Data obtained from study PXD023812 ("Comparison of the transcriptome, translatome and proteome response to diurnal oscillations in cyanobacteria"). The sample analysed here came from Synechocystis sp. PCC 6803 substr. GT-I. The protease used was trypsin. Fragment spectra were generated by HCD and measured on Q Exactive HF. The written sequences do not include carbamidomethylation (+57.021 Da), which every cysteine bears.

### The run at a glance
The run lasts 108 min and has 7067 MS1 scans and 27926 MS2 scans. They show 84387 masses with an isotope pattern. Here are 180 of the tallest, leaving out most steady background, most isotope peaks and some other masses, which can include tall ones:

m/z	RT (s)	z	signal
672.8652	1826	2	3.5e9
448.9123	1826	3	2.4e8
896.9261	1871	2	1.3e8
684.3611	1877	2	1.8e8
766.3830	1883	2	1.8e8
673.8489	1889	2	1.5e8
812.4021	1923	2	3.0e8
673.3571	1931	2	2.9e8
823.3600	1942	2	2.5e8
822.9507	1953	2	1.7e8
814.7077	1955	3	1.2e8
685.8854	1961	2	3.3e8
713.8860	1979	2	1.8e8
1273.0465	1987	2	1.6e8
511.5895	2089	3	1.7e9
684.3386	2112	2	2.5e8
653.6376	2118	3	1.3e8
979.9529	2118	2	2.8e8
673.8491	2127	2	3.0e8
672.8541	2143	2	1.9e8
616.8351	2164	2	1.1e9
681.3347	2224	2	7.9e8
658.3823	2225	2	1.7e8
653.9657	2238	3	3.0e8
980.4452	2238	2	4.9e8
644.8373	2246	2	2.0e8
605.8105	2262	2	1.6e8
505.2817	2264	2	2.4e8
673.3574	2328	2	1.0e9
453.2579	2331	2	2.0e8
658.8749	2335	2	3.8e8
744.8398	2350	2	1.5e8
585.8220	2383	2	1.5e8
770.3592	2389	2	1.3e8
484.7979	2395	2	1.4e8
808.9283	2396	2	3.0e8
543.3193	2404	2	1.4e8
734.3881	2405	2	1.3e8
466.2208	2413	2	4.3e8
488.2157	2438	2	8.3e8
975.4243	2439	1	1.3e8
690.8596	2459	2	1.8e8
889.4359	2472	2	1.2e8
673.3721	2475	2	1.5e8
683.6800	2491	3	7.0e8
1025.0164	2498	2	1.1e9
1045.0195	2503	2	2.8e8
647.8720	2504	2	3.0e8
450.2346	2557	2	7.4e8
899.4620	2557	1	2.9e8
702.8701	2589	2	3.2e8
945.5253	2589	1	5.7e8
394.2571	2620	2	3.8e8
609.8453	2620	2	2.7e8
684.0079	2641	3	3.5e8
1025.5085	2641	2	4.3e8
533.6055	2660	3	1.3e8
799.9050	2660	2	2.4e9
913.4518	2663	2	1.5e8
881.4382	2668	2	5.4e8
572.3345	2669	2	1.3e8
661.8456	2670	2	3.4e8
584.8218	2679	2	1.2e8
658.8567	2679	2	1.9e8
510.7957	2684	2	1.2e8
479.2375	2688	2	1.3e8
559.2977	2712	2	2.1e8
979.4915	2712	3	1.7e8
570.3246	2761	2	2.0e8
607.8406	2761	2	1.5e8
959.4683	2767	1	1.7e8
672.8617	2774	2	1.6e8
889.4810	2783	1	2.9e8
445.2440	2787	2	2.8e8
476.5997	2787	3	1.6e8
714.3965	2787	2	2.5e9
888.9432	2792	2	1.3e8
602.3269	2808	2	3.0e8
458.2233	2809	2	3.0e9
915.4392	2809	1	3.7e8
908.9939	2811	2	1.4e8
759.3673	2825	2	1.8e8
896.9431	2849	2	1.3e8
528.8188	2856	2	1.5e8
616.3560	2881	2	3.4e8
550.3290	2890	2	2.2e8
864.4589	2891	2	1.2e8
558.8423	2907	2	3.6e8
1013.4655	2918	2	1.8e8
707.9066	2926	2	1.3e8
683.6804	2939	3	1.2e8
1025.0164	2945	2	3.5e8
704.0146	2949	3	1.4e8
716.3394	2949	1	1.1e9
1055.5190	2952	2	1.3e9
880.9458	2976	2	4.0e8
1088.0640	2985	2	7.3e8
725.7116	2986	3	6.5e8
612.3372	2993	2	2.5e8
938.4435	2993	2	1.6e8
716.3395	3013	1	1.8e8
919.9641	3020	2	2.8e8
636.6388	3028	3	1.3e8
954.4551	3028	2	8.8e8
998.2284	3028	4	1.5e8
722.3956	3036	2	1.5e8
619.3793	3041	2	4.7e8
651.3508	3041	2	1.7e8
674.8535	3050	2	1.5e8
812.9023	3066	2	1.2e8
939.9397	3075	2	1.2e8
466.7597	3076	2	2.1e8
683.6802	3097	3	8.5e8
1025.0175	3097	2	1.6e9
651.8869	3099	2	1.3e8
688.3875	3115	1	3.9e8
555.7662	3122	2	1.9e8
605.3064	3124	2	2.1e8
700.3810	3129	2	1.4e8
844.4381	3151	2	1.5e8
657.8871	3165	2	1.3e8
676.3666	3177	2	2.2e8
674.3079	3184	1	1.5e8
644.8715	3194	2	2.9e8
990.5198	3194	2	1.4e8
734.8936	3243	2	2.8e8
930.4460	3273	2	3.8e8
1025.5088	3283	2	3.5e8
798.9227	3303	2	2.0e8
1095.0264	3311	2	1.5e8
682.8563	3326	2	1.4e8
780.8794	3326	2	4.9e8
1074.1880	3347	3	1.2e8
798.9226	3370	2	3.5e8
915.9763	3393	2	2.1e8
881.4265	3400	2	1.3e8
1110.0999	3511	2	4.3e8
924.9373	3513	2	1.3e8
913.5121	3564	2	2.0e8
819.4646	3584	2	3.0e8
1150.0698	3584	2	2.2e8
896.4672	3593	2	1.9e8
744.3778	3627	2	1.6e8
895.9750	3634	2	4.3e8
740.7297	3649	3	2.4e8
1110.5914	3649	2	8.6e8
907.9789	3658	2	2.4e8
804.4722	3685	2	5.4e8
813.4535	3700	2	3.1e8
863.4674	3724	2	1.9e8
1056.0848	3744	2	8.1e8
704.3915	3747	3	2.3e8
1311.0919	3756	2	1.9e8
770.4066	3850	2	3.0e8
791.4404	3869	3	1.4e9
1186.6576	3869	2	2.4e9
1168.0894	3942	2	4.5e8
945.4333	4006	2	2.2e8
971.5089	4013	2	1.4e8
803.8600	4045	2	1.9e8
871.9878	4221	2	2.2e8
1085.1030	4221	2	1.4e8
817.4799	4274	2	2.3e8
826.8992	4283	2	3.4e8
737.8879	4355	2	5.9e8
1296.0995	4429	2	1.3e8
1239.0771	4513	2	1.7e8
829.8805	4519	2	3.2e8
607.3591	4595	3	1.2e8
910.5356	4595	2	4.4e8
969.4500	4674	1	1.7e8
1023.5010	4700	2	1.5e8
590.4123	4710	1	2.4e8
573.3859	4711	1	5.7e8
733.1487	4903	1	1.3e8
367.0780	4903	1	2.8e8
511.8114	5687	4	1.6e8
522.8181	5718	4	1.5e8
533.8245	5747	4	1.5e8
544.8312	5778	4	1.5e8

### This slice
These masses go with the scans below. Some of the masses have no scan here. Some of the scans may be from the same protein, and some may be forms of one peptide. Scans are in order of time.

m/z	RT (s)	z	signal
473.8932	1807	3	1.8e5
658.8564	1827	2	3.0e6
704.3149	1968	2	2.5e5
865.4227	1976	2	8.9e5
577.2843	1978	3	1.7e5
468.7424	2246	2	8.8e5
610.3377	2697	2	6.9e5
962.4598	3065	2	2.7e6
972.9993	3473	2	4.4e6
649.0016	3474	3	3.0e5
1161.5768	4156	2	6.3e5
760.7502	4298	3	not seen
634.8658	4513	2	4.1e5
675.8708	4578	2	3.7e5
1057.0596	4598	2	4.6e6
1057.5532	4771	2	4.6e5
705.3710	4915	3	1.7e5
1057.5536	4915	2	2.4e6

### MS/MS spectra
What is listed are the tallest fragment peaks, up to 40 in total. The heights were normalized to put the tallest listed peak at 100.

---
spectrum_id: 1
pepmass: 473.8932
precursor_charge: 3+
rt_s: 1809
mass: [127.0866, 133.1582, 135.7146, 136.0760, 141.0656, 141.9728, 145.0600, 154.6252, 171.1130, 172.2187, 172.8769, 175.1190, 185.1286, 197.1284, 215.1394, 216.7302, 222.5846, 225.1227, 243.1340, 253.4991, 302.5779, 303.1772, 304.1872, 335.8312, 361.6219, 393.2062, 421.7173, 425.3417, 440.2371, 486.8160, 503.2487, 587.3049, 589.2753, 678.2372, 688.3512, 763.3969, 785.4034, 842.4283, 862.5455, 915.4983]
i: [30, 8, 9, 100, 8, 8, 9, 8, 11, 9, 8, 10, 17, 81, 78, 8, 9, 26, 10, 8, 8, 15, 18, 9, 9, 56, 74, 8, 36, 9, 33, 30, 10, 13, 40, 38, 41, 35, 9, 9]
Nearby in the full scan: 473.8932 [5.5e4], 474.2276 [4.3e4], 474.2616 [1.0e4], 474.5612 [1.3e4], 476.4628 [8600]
Ranking:
1. ELGDYGPTFHQR - secure, 99%
Protein: UDP-N-acetylmuramoyl-tripeptide--D-alanyl-D-alanine ligase (murF, P45450)
Labelled peaks: 175.12 is y1 | 303.18 is y2 | 440.24 is y3 | 587.30 is y4 | 688.35 is y5 | 785.40 is y6 | 393.21 is y6(2+) | 842.43 is y7 | 421.72 is y7(2+) | 503.25 is y8(2+) | 589.28 is y10(2+) | 243.13 is b2 | 225.12 is b2-H2O | 215.14 is a2 | 171.11 is int LG | 136.08 is imm Y

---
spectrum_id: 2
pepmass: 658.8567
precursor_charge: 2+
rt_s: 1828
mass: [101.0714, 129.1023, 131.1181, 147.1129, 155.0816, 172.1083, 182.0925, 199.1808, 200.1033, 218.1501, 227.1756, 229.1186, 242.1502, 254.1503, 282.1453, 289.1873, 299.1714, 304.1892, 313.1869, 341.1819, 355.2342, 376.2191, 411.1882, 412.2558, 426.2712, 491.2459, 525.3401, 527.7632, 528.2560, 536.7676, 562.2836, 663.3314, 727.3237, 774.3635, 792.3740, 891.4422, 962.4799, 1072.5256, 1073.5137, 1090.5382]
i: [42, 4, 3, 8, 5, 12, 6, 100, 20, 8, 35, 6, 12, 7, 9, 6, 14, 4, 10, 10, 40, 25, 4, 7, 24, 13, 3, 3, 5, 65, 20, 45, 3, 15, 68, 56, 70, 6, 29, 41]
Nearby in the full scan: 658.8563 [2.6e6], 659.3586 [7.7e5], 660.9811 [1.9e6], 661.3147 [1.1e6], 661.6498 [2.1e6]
Ranking:
1. LIQAVETADSAAK - secure, 99%
Protein: Phycocyanin alpha phycocyanobilin lyase CpcF (cpcF, P72652)
Labelled peaks: 147.11 is y1 | 218.15 is y2 | 289.19 is y3 | 376.22 is y4 | 491.25 is y5 | 562.28 is y6 | 663.33 is y7 | 792.37 is y8 | 891.44 is y9 | 962.48 is y10 | 1090.54 is y11 | 227.18 is b2 | 355.23 is b3 | 426.27 is b4 | 525.34 is b5 | 129.10 is y1-H2O | 774.36 is y8-H2O | 1072.53 is y11-H2O | 1073.51 is y11-NH3 | 536.77 is y11-H2O(2+) | 199.18 is a2 | 172.11 is int QA-CO | 200.10 is int QA | 229.12 is int VE | 242.15 is int IQ | 299.17 is int QAV | 313.19 is int IQA | 412.26 is int IQAV | 101.07 is imm Q

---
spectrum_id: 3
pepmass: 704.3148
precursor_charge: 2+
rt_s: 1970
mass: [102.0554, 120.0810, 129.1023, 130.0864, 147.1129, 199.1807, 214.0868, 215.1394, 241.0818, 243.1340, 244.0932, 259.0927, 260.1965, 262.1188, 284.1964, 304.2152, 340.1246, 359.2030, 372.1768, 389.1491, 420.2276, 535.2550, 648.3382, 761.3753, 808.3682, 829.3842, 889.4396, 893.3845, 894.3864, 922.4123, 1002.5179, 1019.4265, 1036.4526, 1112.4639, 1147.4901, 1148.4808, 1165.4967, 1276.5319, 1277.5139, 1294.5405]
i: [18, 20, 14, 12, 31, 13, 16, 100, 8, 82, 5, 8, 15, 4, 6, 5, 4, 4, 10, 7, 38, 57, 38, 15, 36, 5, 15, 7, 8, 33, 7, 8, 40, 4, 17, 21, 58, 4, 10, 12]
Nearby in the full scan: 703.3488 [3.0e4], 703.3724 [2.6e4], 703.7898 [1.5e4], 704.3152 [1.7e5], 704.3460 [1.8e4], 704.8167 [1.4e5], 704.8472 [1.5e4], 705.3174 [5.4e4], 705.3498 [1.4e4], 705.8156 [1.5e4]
Ranking:
1. LEENNCLDCLK - secure, 99%
Protein: Biosynthetic arginine decarboxylase 2 (speA2, P72587)
Labelled peaks: 147.11 is y1 | 260.20 is y2 | 420.23 is y3 | 535.26 is y4 | 648.34 is y5 | 808.37 is y6 | 922.41 is y7 | 1036.45 is y8 | 1165.50 is y9 | 1294.54 is y10 | 243.13 is b2 | 372.18 is b3 | 129.10 is y1-H2O | 130.09 is y1-NH3 | 1019.43 is y8-NH3 | 1147.49 is y9-H2O | 1148.48 is y9-NH3 | 1276.53 is y10-H2O | 1277.51 is y10-NH3 | 215.14 is a2 | 241.08 is int EE-H2O | 244.09 is int EN | 259.09 is int EE | 389.15 is int CLD | 102.06 is imm E
Probable co-eluting peptide: GSFNLQTETASPR, charge 2, m/z 704.35; its peaks: 359.20 is y3 | 761.38 is y7 | 889.44 is y8 | 1002.52 is y9

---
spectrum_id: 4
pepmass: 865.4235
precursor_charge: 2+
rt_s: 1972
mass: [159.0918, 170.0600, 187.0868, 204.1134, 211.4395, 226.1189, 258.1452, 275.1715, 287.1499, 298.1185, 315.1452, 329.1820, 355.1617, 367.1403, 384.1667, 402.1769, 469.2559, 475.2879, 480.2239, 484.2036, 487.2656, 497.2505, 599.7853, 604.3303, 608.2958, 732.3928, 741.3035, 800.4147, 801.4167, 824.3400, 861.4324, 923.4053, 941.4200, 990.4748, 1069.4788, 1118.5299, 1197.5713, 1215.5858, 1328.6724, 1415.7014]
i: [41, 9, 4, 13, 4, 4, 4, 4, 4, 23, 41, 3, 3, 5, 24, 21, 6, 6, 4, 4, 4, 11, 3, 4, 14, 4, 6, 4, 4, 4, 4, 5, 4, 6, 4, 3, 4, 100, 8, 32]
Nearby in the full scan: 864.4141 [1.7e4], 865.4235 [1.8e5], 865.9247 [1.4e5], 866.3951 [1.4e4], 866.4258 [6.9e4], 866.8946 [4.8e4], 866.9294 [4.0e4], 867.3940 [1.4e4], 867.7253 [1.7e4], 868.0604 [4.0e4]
Ranking:
1. WQSLPQEEQETVQK - secure, 99%
Protein: Phycocyanin alpha phycocyanobilin lyase CpcF (cpcF, P72652)
Labelled peaks: 275.17 is y2 | 475.29 is y4 | 604.33 is y5 | 732.39 is y6 | 861.43 is y7 | 990.47 is y8 | 1118.53 is y9 | 1215.59 is y10 | 608.30 is y10(2+) | 1328.67 is y11 | 1415.70 is y12 | 315.15 is b2 | 402.18 is b3 | 258.15 is y2-NH3 | 1197.57 is y10-H2O | 599.79 is y10-NH3(2+) | 298.12 is b2-NH3 | 384.17 is b3-H2O | 497.25 is b4-H2O | 287.15 is a2 | 226.12 is int PQ | 329.18 is int QSL | 355.16 is int PQE | 484.20 is int PQEE | 741.30 is int PQEEQE | 159.09 is imm W

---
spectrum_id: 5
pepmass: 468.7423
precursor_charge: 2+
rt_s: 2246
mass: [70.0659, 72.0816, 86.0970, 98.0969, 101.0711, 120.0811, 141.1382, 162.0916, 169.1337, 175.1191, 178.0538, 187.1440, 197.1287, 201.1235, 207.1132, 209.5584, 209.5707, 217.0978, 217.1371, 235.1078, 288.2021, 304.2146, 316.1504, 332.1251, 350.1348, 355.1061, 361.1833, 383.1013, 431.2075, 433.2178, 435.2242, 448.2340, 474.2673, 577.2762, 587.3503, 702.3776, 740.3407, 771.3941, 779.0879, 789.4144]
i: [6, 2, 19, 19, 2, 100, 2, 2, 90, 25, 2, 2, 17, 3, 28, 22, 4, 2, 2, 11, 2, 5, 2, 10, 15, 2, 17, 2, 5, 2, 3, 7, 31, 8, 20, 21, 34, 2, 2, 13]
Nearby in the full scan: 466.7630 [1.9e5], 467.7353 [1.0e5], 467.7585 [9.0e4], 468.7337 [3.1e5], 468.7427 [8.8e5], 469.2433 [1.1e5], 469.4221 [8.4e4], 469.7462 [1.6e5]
Ranking:
1. FSDILADR - secure, 99%
Protein: Biosynthetic arginine decarboxylase 2 (speA2, P72587) (or a close relative)
Labelled peaks: 175.12 is y1 | 361.18 is y3 | 474.27 is y4 | 587.35 is y5 | 702.38 is y6 | 789.41 is y7 | 235.11 is b2 | 350.13 is b3 | 771.39 is y7-H2O | 217.10 is b2-H2O | 332.13 is b3-H2O | 207.11 is a2 | 316.15 is int SDI | 86.10 is imm L/I | 120.08 is imm F

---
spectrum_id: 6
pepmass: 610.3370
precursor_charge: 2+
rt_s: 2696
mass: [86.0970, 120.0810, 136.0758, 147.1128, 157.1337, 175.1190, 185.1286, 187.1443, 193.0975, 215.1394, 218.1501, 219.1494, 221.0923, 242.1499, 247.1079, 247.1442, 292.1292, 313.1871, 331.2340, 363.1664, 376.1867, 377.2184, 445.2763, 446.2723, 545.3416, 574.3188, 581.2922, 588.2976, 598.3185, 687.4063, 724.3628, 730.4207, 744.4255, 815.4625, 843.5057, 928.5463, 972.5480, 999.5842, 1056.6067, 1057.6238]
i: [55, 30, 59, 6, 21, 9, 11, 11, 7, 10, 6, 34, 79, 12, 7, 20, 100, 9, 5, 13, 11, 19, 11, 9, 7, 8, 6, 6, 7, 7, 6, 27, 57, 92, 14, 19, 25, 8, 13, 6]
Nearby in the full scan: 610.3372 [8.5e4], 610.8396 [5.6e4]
Ranking:
1. YGAIAGLENLAK - secure, 99%
Protein: Phycocyanin alpha phycocyanobilin lyase CpcF (cpcF, P72652)
Labelled peaks: 147.11 is y1 | 218.15 is y2 | 331.23 is y3 | 445.28 is y4 | 574.32 is y5 | 687.41 is y6 | 744.43 is y7 | 815.46 is y8 | 928.55 is y9 | 999.58 is y10 | 1056.61 is y11 | 221.09 is b2 | 292.13 is b3 | 193.10 is a2 | 157.13 is int AI-CO | 185.13 is int AI | 242.15 is int GAI | 313.19 is int GAIA | 86.10 is imm L/I | 136.08 is imm Y

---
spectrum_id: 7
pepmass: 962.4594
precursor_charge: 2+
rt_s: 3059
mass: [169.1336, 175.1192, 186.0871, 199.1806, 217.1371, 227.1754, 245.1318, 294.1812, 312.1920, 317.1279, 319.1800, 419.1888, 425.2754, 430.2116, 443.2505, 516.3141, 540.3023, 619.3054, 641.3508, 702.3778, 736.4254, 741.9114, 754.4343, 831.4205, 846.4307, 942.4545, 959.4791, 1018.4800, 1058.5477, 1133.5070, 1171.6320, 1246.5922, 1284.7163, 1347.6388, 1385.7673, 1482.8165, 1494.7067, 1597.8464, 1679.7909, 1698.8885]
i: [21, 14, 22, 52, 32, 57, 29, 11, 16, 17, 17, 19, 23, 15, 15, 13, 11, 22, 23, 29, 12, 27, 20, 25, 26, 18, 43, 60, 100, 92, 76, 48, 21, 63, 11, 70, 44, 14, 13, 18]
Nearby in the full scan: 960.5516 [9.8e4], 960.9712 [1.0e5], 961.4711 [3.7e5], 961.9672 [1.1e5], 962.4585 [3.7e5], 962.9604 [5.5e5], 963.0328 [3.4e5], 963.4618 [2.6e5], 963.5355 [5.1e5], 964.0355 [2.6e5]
Ranking:
1. LMGQFTIDGDNLTVDER - secure, 99%
Protein: Slr0841 protein (slr0841, Q55426)
Labelled peaks: 175.12 is y1 | 419.19 is y3 | 619.31 is y5 | 846.43 is y7 | 1018.48 is y9 | 1133.51 is y10 | 1246.59 is y11 | 1347.64 is y12 | 1494.71 is y13 | 1679.79 is y15 | 245.13 is b2 | 430.21 is b4 | 217.14 is a2 | 317.13 is int MGQ

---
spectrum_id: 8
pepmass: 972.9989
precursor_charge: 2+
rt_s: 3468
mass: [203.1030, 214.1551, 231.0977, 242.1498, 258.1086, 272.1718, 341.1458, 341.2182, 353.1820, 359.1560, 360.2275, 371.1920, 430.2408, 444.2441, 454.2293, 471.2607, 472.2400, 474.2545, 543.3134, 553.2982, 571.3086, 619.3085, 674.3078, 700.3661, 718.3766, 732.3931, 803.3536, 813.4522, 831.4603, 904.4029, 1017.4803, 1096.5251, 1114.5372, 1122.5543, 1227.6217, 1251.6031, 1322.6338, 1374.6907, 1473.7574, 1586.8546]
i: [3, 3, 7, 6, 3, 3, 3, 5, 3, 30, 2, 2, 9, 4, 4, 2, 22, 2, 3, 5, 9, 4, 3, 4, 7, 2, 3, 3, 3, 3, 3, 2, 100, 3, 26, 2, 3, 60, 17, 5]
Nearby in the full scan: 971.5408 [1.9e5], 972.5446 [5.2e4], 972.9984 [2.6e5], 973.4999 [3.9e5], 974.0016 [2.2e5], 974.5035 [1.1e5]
Ranking:
1. TEQLVFLPLTEEDSAPR - secure, 99%
Protein: Slr0841 protein (slr0841, Q55426)
Labelled peaks: 272.17 is y2 | 430.24 is y4 | 674.31 is y6 | 803.35 is y7 | 904.40 is y8 | 1017.48 is y9 | 1114.54 is y10 | 1227.62 is y11 | 1374.69 is y12 | 1473.76 is y13 | 1586.85 is y14 | 231.10 is b2 | 359.16 is b3 | 472.24 is b4 | 571.31 is b5 | 718.38 is b6 | 831.46 is b7 | 1096.53 is y10-H2O | 341.15 is b3-H2O | 454.23 is b4-H2O | 553.30 is b5-H2O | 700.37 is b6-H2O | 813.45 is b7-H2O | 203.10 is a2 | 444.24 is a4 | 543.31 is a5 | 214.16 is int QL-CO | 242.15 is int QL | 258.11 is int EQ | 341.22 is int QLV | 353.18 is int EQL-H2O | 360.23 is int LVF | 371.19 is int EQL

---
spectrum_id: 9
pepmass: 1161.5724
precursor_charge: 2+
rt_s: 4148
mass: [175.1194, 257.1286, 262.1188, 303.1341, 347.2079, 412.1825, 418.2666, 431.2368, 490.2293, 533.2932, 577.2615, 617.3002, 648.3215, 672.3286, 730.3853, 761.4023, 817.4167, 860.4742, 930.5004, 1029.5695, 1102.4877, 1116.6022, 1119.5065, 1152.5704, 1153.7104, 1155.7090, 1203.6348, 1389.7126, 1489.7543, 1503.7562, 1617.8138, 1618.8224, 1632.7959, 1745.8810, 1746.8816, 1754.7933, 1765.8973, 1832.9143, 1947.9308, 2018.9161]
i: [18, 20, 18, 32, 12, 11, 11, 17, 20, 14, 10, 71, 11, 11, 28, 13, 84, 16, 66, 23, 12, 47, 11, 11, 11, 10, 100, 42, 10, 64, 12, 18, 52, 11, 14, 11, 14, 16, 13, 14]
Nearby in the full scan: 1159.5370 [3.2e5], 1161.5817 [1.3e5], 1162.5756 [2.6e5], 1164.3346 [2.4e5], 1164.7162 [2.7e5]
Ranking:
1. FGGLDSLENWSSVLSLGEQQR - secure, 99%
Protein: Uncharacterized ABC transporter ATP-binding protein sll0182 (sll0182, Q55774)
Labelled peaks: 175.12 is y1 | 431.24 is y3 | 617.30 is y5 | 730.39 is y6 | 817.42 is y7 | 930.50 is y8 | 1029.57 is y9 | 1116.60 is y10 | 1203.63 is y11 | 1389.71 is y12 | 1503.76 is y13 | 1632.80 is y14 | 1745.88 is y15 | 1832.91 is y16 | 1947.93 is y17 | 262.12 is b3 | 490.23 is b5 | 577.26 is b6 | 1119.51 is b10 | 672.33 is b7-H2O | 1102.49 is b10-NH3 | 1152.57 is precursor-H2O(2+) | 1746.88 is y15 iso1

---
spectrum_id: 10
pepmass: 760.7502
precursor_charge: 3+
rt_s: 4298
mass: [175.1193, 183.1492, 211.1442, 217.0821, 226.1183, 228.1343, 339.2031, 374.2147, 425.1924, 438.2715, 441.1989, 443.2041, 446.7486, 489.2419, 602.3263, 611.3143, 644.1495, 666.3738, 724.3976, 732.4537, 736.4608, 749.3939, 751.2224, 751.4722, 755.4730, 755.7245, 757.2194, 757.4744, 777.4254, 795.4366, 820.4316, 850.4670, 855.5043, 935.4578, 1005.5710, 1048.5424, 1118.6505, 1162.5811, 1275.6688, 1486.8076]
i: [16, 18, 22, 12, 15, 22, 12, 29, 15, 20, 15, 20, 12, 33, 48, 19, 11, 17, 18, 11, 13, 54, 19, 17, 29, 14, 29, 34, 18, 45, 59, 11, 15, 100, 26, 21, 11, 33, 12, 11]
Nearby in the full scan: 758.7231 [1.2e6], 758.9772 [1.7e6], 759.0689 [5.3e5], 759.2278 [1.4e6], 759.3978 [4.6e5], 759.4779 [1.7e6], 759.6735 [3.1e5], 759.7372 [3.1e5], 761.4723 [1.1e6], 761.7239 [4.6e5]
Ranking:
1. LAGGSPQLAPLLNLDAFIDQAR - secure, 99%
Protein: Sll1280 protein (sll1280, P73529)
Labelled peaks: 175.12 is y1 | 374.21 is y3 | 489.24 is y4 | 602.33 is y5 | 749.39 is y6 | 820.43 is y7 | 935.46 is y8 | 1048.54 is y9 | 1162.58 is y10 | 1275.67 is y11 | 611.31 is b7 | 724.40 is b8 | 795.44 is b9 | 1005.57 is b11 | 1118.65 is b12 | 777.43 is b9-H2O | 183.15 is int PL-CO | 211.14 is int PL | 226.12 is int PQ | 228.13 is int LN | 339.20 is int PQL | 438.27 is int PLLN

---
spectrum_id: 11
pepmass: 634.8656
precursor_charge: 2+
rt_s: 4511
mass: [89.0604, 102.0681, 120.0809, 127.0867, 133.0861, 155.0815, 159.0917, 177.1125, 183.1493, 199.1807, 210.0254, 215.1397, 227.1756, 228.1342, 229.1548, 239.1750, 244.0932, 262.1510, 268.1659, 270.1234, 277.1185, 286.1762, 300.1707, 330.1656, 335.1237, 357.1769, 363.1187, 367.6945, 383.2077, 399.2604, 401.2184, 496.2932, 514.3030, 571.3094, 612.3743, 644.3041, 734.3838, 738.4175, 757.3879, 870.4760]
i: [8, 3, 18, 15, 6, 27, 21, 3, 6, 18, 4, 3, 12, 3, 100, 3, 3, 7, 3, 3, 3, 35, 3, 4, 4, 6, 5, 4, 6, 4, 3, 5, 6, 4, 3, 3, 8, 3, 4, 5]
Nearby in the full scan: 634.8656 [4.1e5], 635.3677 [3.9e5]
Ranking:
1. ILWTLENIGPI - secure, 99%
Protein: Phycocyanin alpha phycocyanobilin lyase CpcF (cpcF, P72652)
Labelled peaks: 229.15 is y2 | 286.18 is y3 | 399.26 is y4 | 227.18 is b2 | 514.30 is b4 | 870.48 is b7 | 268.17 is y3-H2O | 496.29 is b4-H2O | 738.42 is b6-H2O | 199.18 is a2 | 127.09 is int GP-CO | 155.08 is int GP | 215.14 is int TL | 228.13 is int NI | 244.09 is int EN | 300.17 is int LW | 357.18 is int LEN | 383.21 is int LWT-H2O | 401.22 is int LWT | 159.09 is imm W

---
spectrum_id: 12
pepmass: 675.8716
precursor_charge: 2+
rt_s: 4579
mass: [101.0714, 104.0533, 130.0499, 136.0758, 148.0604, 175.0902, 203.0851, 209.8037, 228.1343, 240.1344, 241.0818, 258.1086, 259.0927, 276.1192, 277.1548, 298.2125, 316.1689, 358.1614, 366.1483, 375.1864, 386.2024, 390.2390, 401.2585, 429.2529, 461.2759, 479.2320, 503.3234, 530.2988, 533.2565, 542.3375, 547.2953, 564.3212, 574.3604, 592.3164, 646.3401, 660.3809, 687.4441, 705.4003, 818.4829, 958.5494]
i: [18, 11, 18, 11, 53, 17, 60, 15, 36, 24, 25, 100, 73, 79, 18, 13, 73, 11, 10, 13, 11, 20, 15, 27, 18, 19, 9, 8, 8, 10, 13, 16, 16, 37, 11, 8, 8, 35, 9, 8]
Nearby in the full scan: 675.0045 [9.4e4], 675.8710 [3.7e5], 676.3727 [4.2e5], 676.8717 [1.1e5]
Ranking:
1. MALLYLLGTVQE - secure, 99%
Protein: Aspartate carbamoyltransferase catalytic subunit (pyrB, P74163)
Labelled peaks: 148.06 is y1 | 276.12 is y2 | 375.19 is y3 | 533.26 is y5 | 646.34 is y6 | 203.09 is b2 | 316.17 is b3 | 429.25 is b4 | 592.32 is b5 | 705.40 is b6 | 818.48 is b7 | 130.05 is y1-H2O | 258.11 is y2-H2O | 259.09 is y2-NH3 | 358.16 is y3-NH3 | 958.55 is b9-H2O | 175.09 is a2 | 401.26 is a4 | 564.32 is a5 | 228.13 is int VQ | 277.15 is int LY | 298.21 is int ALL | 386.20 is int GTVQ | 390.24 is int LLY | 461.28 is int ALLY | 503.32 is int LLYL | 101.07 is imm Q | 104.05 is imm M | 136.08 is imm Y

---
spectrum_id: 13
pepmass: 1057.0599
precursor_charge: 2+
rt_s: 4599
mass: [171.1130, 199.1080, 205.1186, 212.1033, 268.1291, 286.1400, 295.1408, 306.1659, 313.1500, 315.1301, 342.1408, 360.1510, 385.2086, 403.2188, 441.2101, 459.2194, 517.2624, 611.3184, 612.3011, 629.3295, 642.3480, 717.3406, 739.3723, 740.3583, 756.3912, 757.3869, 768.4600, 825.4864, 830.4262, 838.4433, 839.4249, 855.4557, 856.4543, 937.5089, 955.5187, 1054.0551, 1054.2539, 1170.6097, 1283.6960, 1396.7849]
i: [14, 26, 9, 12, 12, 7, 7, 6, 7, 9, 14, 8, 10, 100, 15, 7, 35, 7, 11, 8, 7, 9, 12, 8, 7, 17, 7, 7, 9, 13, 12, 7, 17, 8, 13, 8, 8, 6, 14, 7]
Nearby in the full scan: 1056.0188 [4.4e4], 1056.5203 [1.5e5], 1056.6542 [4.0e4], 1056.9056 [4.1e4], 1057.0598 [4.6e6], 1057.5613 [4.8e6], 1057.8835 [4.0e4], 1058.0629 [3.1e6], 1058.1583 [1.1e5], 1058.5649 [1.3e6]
Ranking:
1. ASNSVGLGAVVSQLLAENPTSV - secure, 99%
Protein: UDP-N-acetylmuramoyl-tripeptide--D-alanyl-D-alanine ligase (murF, P45450)
Labelled peaks: 205.12 is y2 | 306.17 is y3 | 403.22 is y4 | 517.26 is y5 | 717.34 is y7 | 830.43 is y8 | 360.15 is b4 | 459.22 is b5 | 629.33 is b7 | 757.39 is b9 | 856.45 is b10 | 955.52 is b11 | 1170.61 is b13 | 1283.70 is b14 | 1396.78 is b15 | 385.21 is y4-H2O | 342.14 is b4-H2O | 441.21 is b5-H2O | 611.32 is b7-H2O | 612.30 is b7-NH3 | 739.37 is b9-H2O | 740.36 is b9-NH3 | 838.44 is b10-H2O | 839.42 is b10-NH3 | 937.51 is b11-H2O | 171.11 is int GL | 199.11 is int PT | 212.10 is int NP | 268.13 is int PTS-H2O | 286.14 is int PTS | 295.14 is int NPT-H2O | 313.15 is int NPT | 315.13 is int AEN

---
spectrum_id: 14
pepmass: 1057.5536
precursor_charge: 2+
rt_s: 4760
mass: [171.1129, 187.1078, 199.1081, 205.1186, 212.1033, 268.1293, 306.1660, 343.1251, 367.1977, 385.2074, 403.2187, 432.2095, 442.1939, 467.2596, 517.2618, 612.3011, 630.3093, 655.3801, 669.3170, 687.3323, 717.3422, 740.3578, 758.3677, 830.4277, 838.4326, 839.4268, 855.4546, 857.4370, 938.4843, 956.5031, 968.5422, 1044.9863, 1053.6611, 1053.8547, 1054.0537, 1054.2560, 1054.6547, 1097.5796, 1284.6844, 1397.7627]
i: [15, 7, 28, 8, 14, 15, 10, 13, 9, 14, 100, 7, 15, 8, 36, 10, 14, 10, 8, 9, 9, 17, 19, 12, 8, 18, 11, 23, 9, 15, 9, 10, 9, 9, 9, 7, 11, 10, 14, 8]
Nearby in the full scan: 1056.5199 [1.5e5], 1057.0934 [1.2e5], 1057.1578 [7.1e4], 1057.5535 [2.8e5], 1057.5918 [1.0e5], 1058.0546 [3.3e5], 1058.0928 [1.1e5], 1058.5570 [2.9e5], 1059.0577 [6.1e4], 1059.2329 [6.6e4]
Compared with scan 13, this peptide measures about 0.99 Da heavier. Recurring here: that scan's y2, y3, y4, y5, y7 and y8. Moved by the same mass: scan 13's b7 to 630.31, b9 to 758.37, b10 to 857.44, b11 to 956.50, b14 to 1284.68.
Ranking:
1. ASN(deam)SVGLGAVVSQLLAENPTSV - probable, 90%
Protein: UDP-N-acetylmuramoyl-tripeptide--D-alanyl-D-alanine ligase (murF, P45450)
Labelled peaks: 205.12 is y2 | 306.17 is y3 | 403.22 is y4 | 517.26 is y5 | 717.34 is y7 | 830.43 is y8 | 630.31 is b7 | 687.33 is b8 | 758.37 is b9 | 857.44 is b10 | 956.50 is b11 | 1284.68 is b14 | 1397.76 is b15 | 187.11 is y2-H2O | 385.21 is y4-H2O | 343.13 is b4-H2O | 442.19 is b5-H2O | 612.30 is b7-H2O | 669.32 is b8-H2O | 740.36 is b9-H2O | 839.43 is b10-H2O | 171.11 is int GL | 199.11 is int PT | 212.10 is int NP

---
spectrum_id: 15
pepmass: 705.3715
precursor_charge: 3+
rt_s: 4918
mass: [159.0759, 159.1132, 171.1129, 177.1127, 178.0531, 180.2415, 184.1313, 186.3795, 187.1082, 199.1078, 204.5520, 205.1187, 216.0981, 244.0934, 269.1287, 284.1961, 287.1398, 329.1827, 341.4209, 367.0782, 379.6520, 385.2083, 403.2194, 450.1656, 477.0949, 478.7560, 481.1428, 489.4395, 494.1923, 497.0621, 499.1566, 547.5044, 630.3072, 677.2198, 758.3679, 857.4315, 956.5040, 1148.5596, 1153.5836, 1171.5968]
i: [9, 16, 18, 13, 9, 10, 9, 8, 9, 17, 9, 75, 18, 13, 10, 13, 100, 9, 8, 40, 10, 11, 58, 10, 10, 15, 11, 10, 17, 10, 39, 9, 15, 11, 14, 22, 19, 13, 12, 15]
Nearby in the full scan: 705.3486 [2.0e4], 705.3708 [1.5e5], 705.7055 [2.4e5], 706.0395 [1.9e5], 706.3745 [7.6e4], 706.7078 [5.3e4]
The same neutral mass as scan 14, at another charge, but 3 min later. Shared peaks include that scan's b7, b9, b10, b11, y2 and y4.
Ranking:
1. ASN(deam)SVGLGAVVSQLLAENPTSV - probable, 85%
Protein: UDP-N-acetylmuramoyl-tripeptide--D-alanyl-D-alanine ligase (murF, P45450)
Labelled peaks: 205.12 is y2 | 403.22 is y4 | 159.08 is b2 | 630.31 is b7 | 758.37 is b9 | 857.43 is b10 | 956.50 is b11 | 1171.60 is b13 | 187.11 is y2-H2O | 385.21 is y4-H2O | 1153.58 is b13-H2O | 329.18 is int SQL

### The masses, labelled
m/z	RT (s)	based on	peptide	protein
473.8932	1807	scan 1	ELGDYGPTFHQR	murF
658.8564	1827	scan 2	LIQAVETADSAAK	cpcF
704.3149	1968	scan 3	LEENNCLDCLK	speA2
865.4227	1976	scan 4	WQSLPQEEQETVQK	cpcF
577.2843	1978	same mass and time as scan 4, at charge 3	WQSLPQEEQETVQK	cpcF
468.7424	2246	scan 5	FSDILADR	speA2 (or a close relative)
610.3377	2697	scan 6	YGAIAGLENLAK	cpcF
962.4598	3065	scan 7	LMGQFTIDGDNLTVDER	Slr0841 protein (Q55426)
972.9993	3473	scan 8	TEQLVFLPLTEEDSAPR	Slr0841 protein (Q55426)
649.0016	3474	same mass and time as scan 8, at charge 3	TEQLVFLPLTEEDSAPR	Slr0841 protein (Q55426)
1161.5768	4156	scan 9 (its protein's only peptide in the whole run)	FGGLDSLENWSSVLSLGEQQR	sll0182 (rests on one peptide)
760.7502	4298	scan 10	LAGGSPQLAPLLNLDAFIDQAR	Sll1280 protein (P73529)
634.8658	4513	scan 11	ILWTLENIGPI	cpcF
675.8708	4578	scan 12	MALLYLLGTVQE	pyrB
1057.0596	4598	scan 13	ASNSVGLGAVVSQLLAENPTSV	murF
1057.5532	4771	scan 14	ASN(deam)SVGLGAVVSQLLAENPTSV	murF
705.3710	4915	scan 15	ASN(deam)SVGLGAVVSQLLAENPTSV	murF
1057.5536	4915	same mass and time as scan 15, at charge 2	ASN(deam)SVGLGAVVSQLLAENPTSV	murF

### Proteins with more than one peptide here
- Scans 1, 13, 14 and 15: 2 peptides of UDP-N-acetylmuramoyl-tripeptide--D-alanyl-D-alanine ligase (murF, P45450). These scans cover residues 361-372 and 433-454 of its 454 residues.
- Scans 2, 4, 6 and 11: 4 peptides of Phycocyanin alpha phycocyanobilin lyase CpcF (cpcF, P72652). These scans cover residues 14-26, 132-145, 164-175 and 204-214 of its 214 residues.
- Scans 3 and 5: 2 peptides of Biosynthetic arginine decarboxylase 2 (speA2, P72587). These scans cover residues 84-91 and 261-271 of its 659 residues. 1 of the peptides could also come from a close relative.
- Scans 7 and 8: 2 peptides of Slr0841 protein (slr0841, Q55426). These scans cover residues 212-228 and 275-291 of its 291 residues.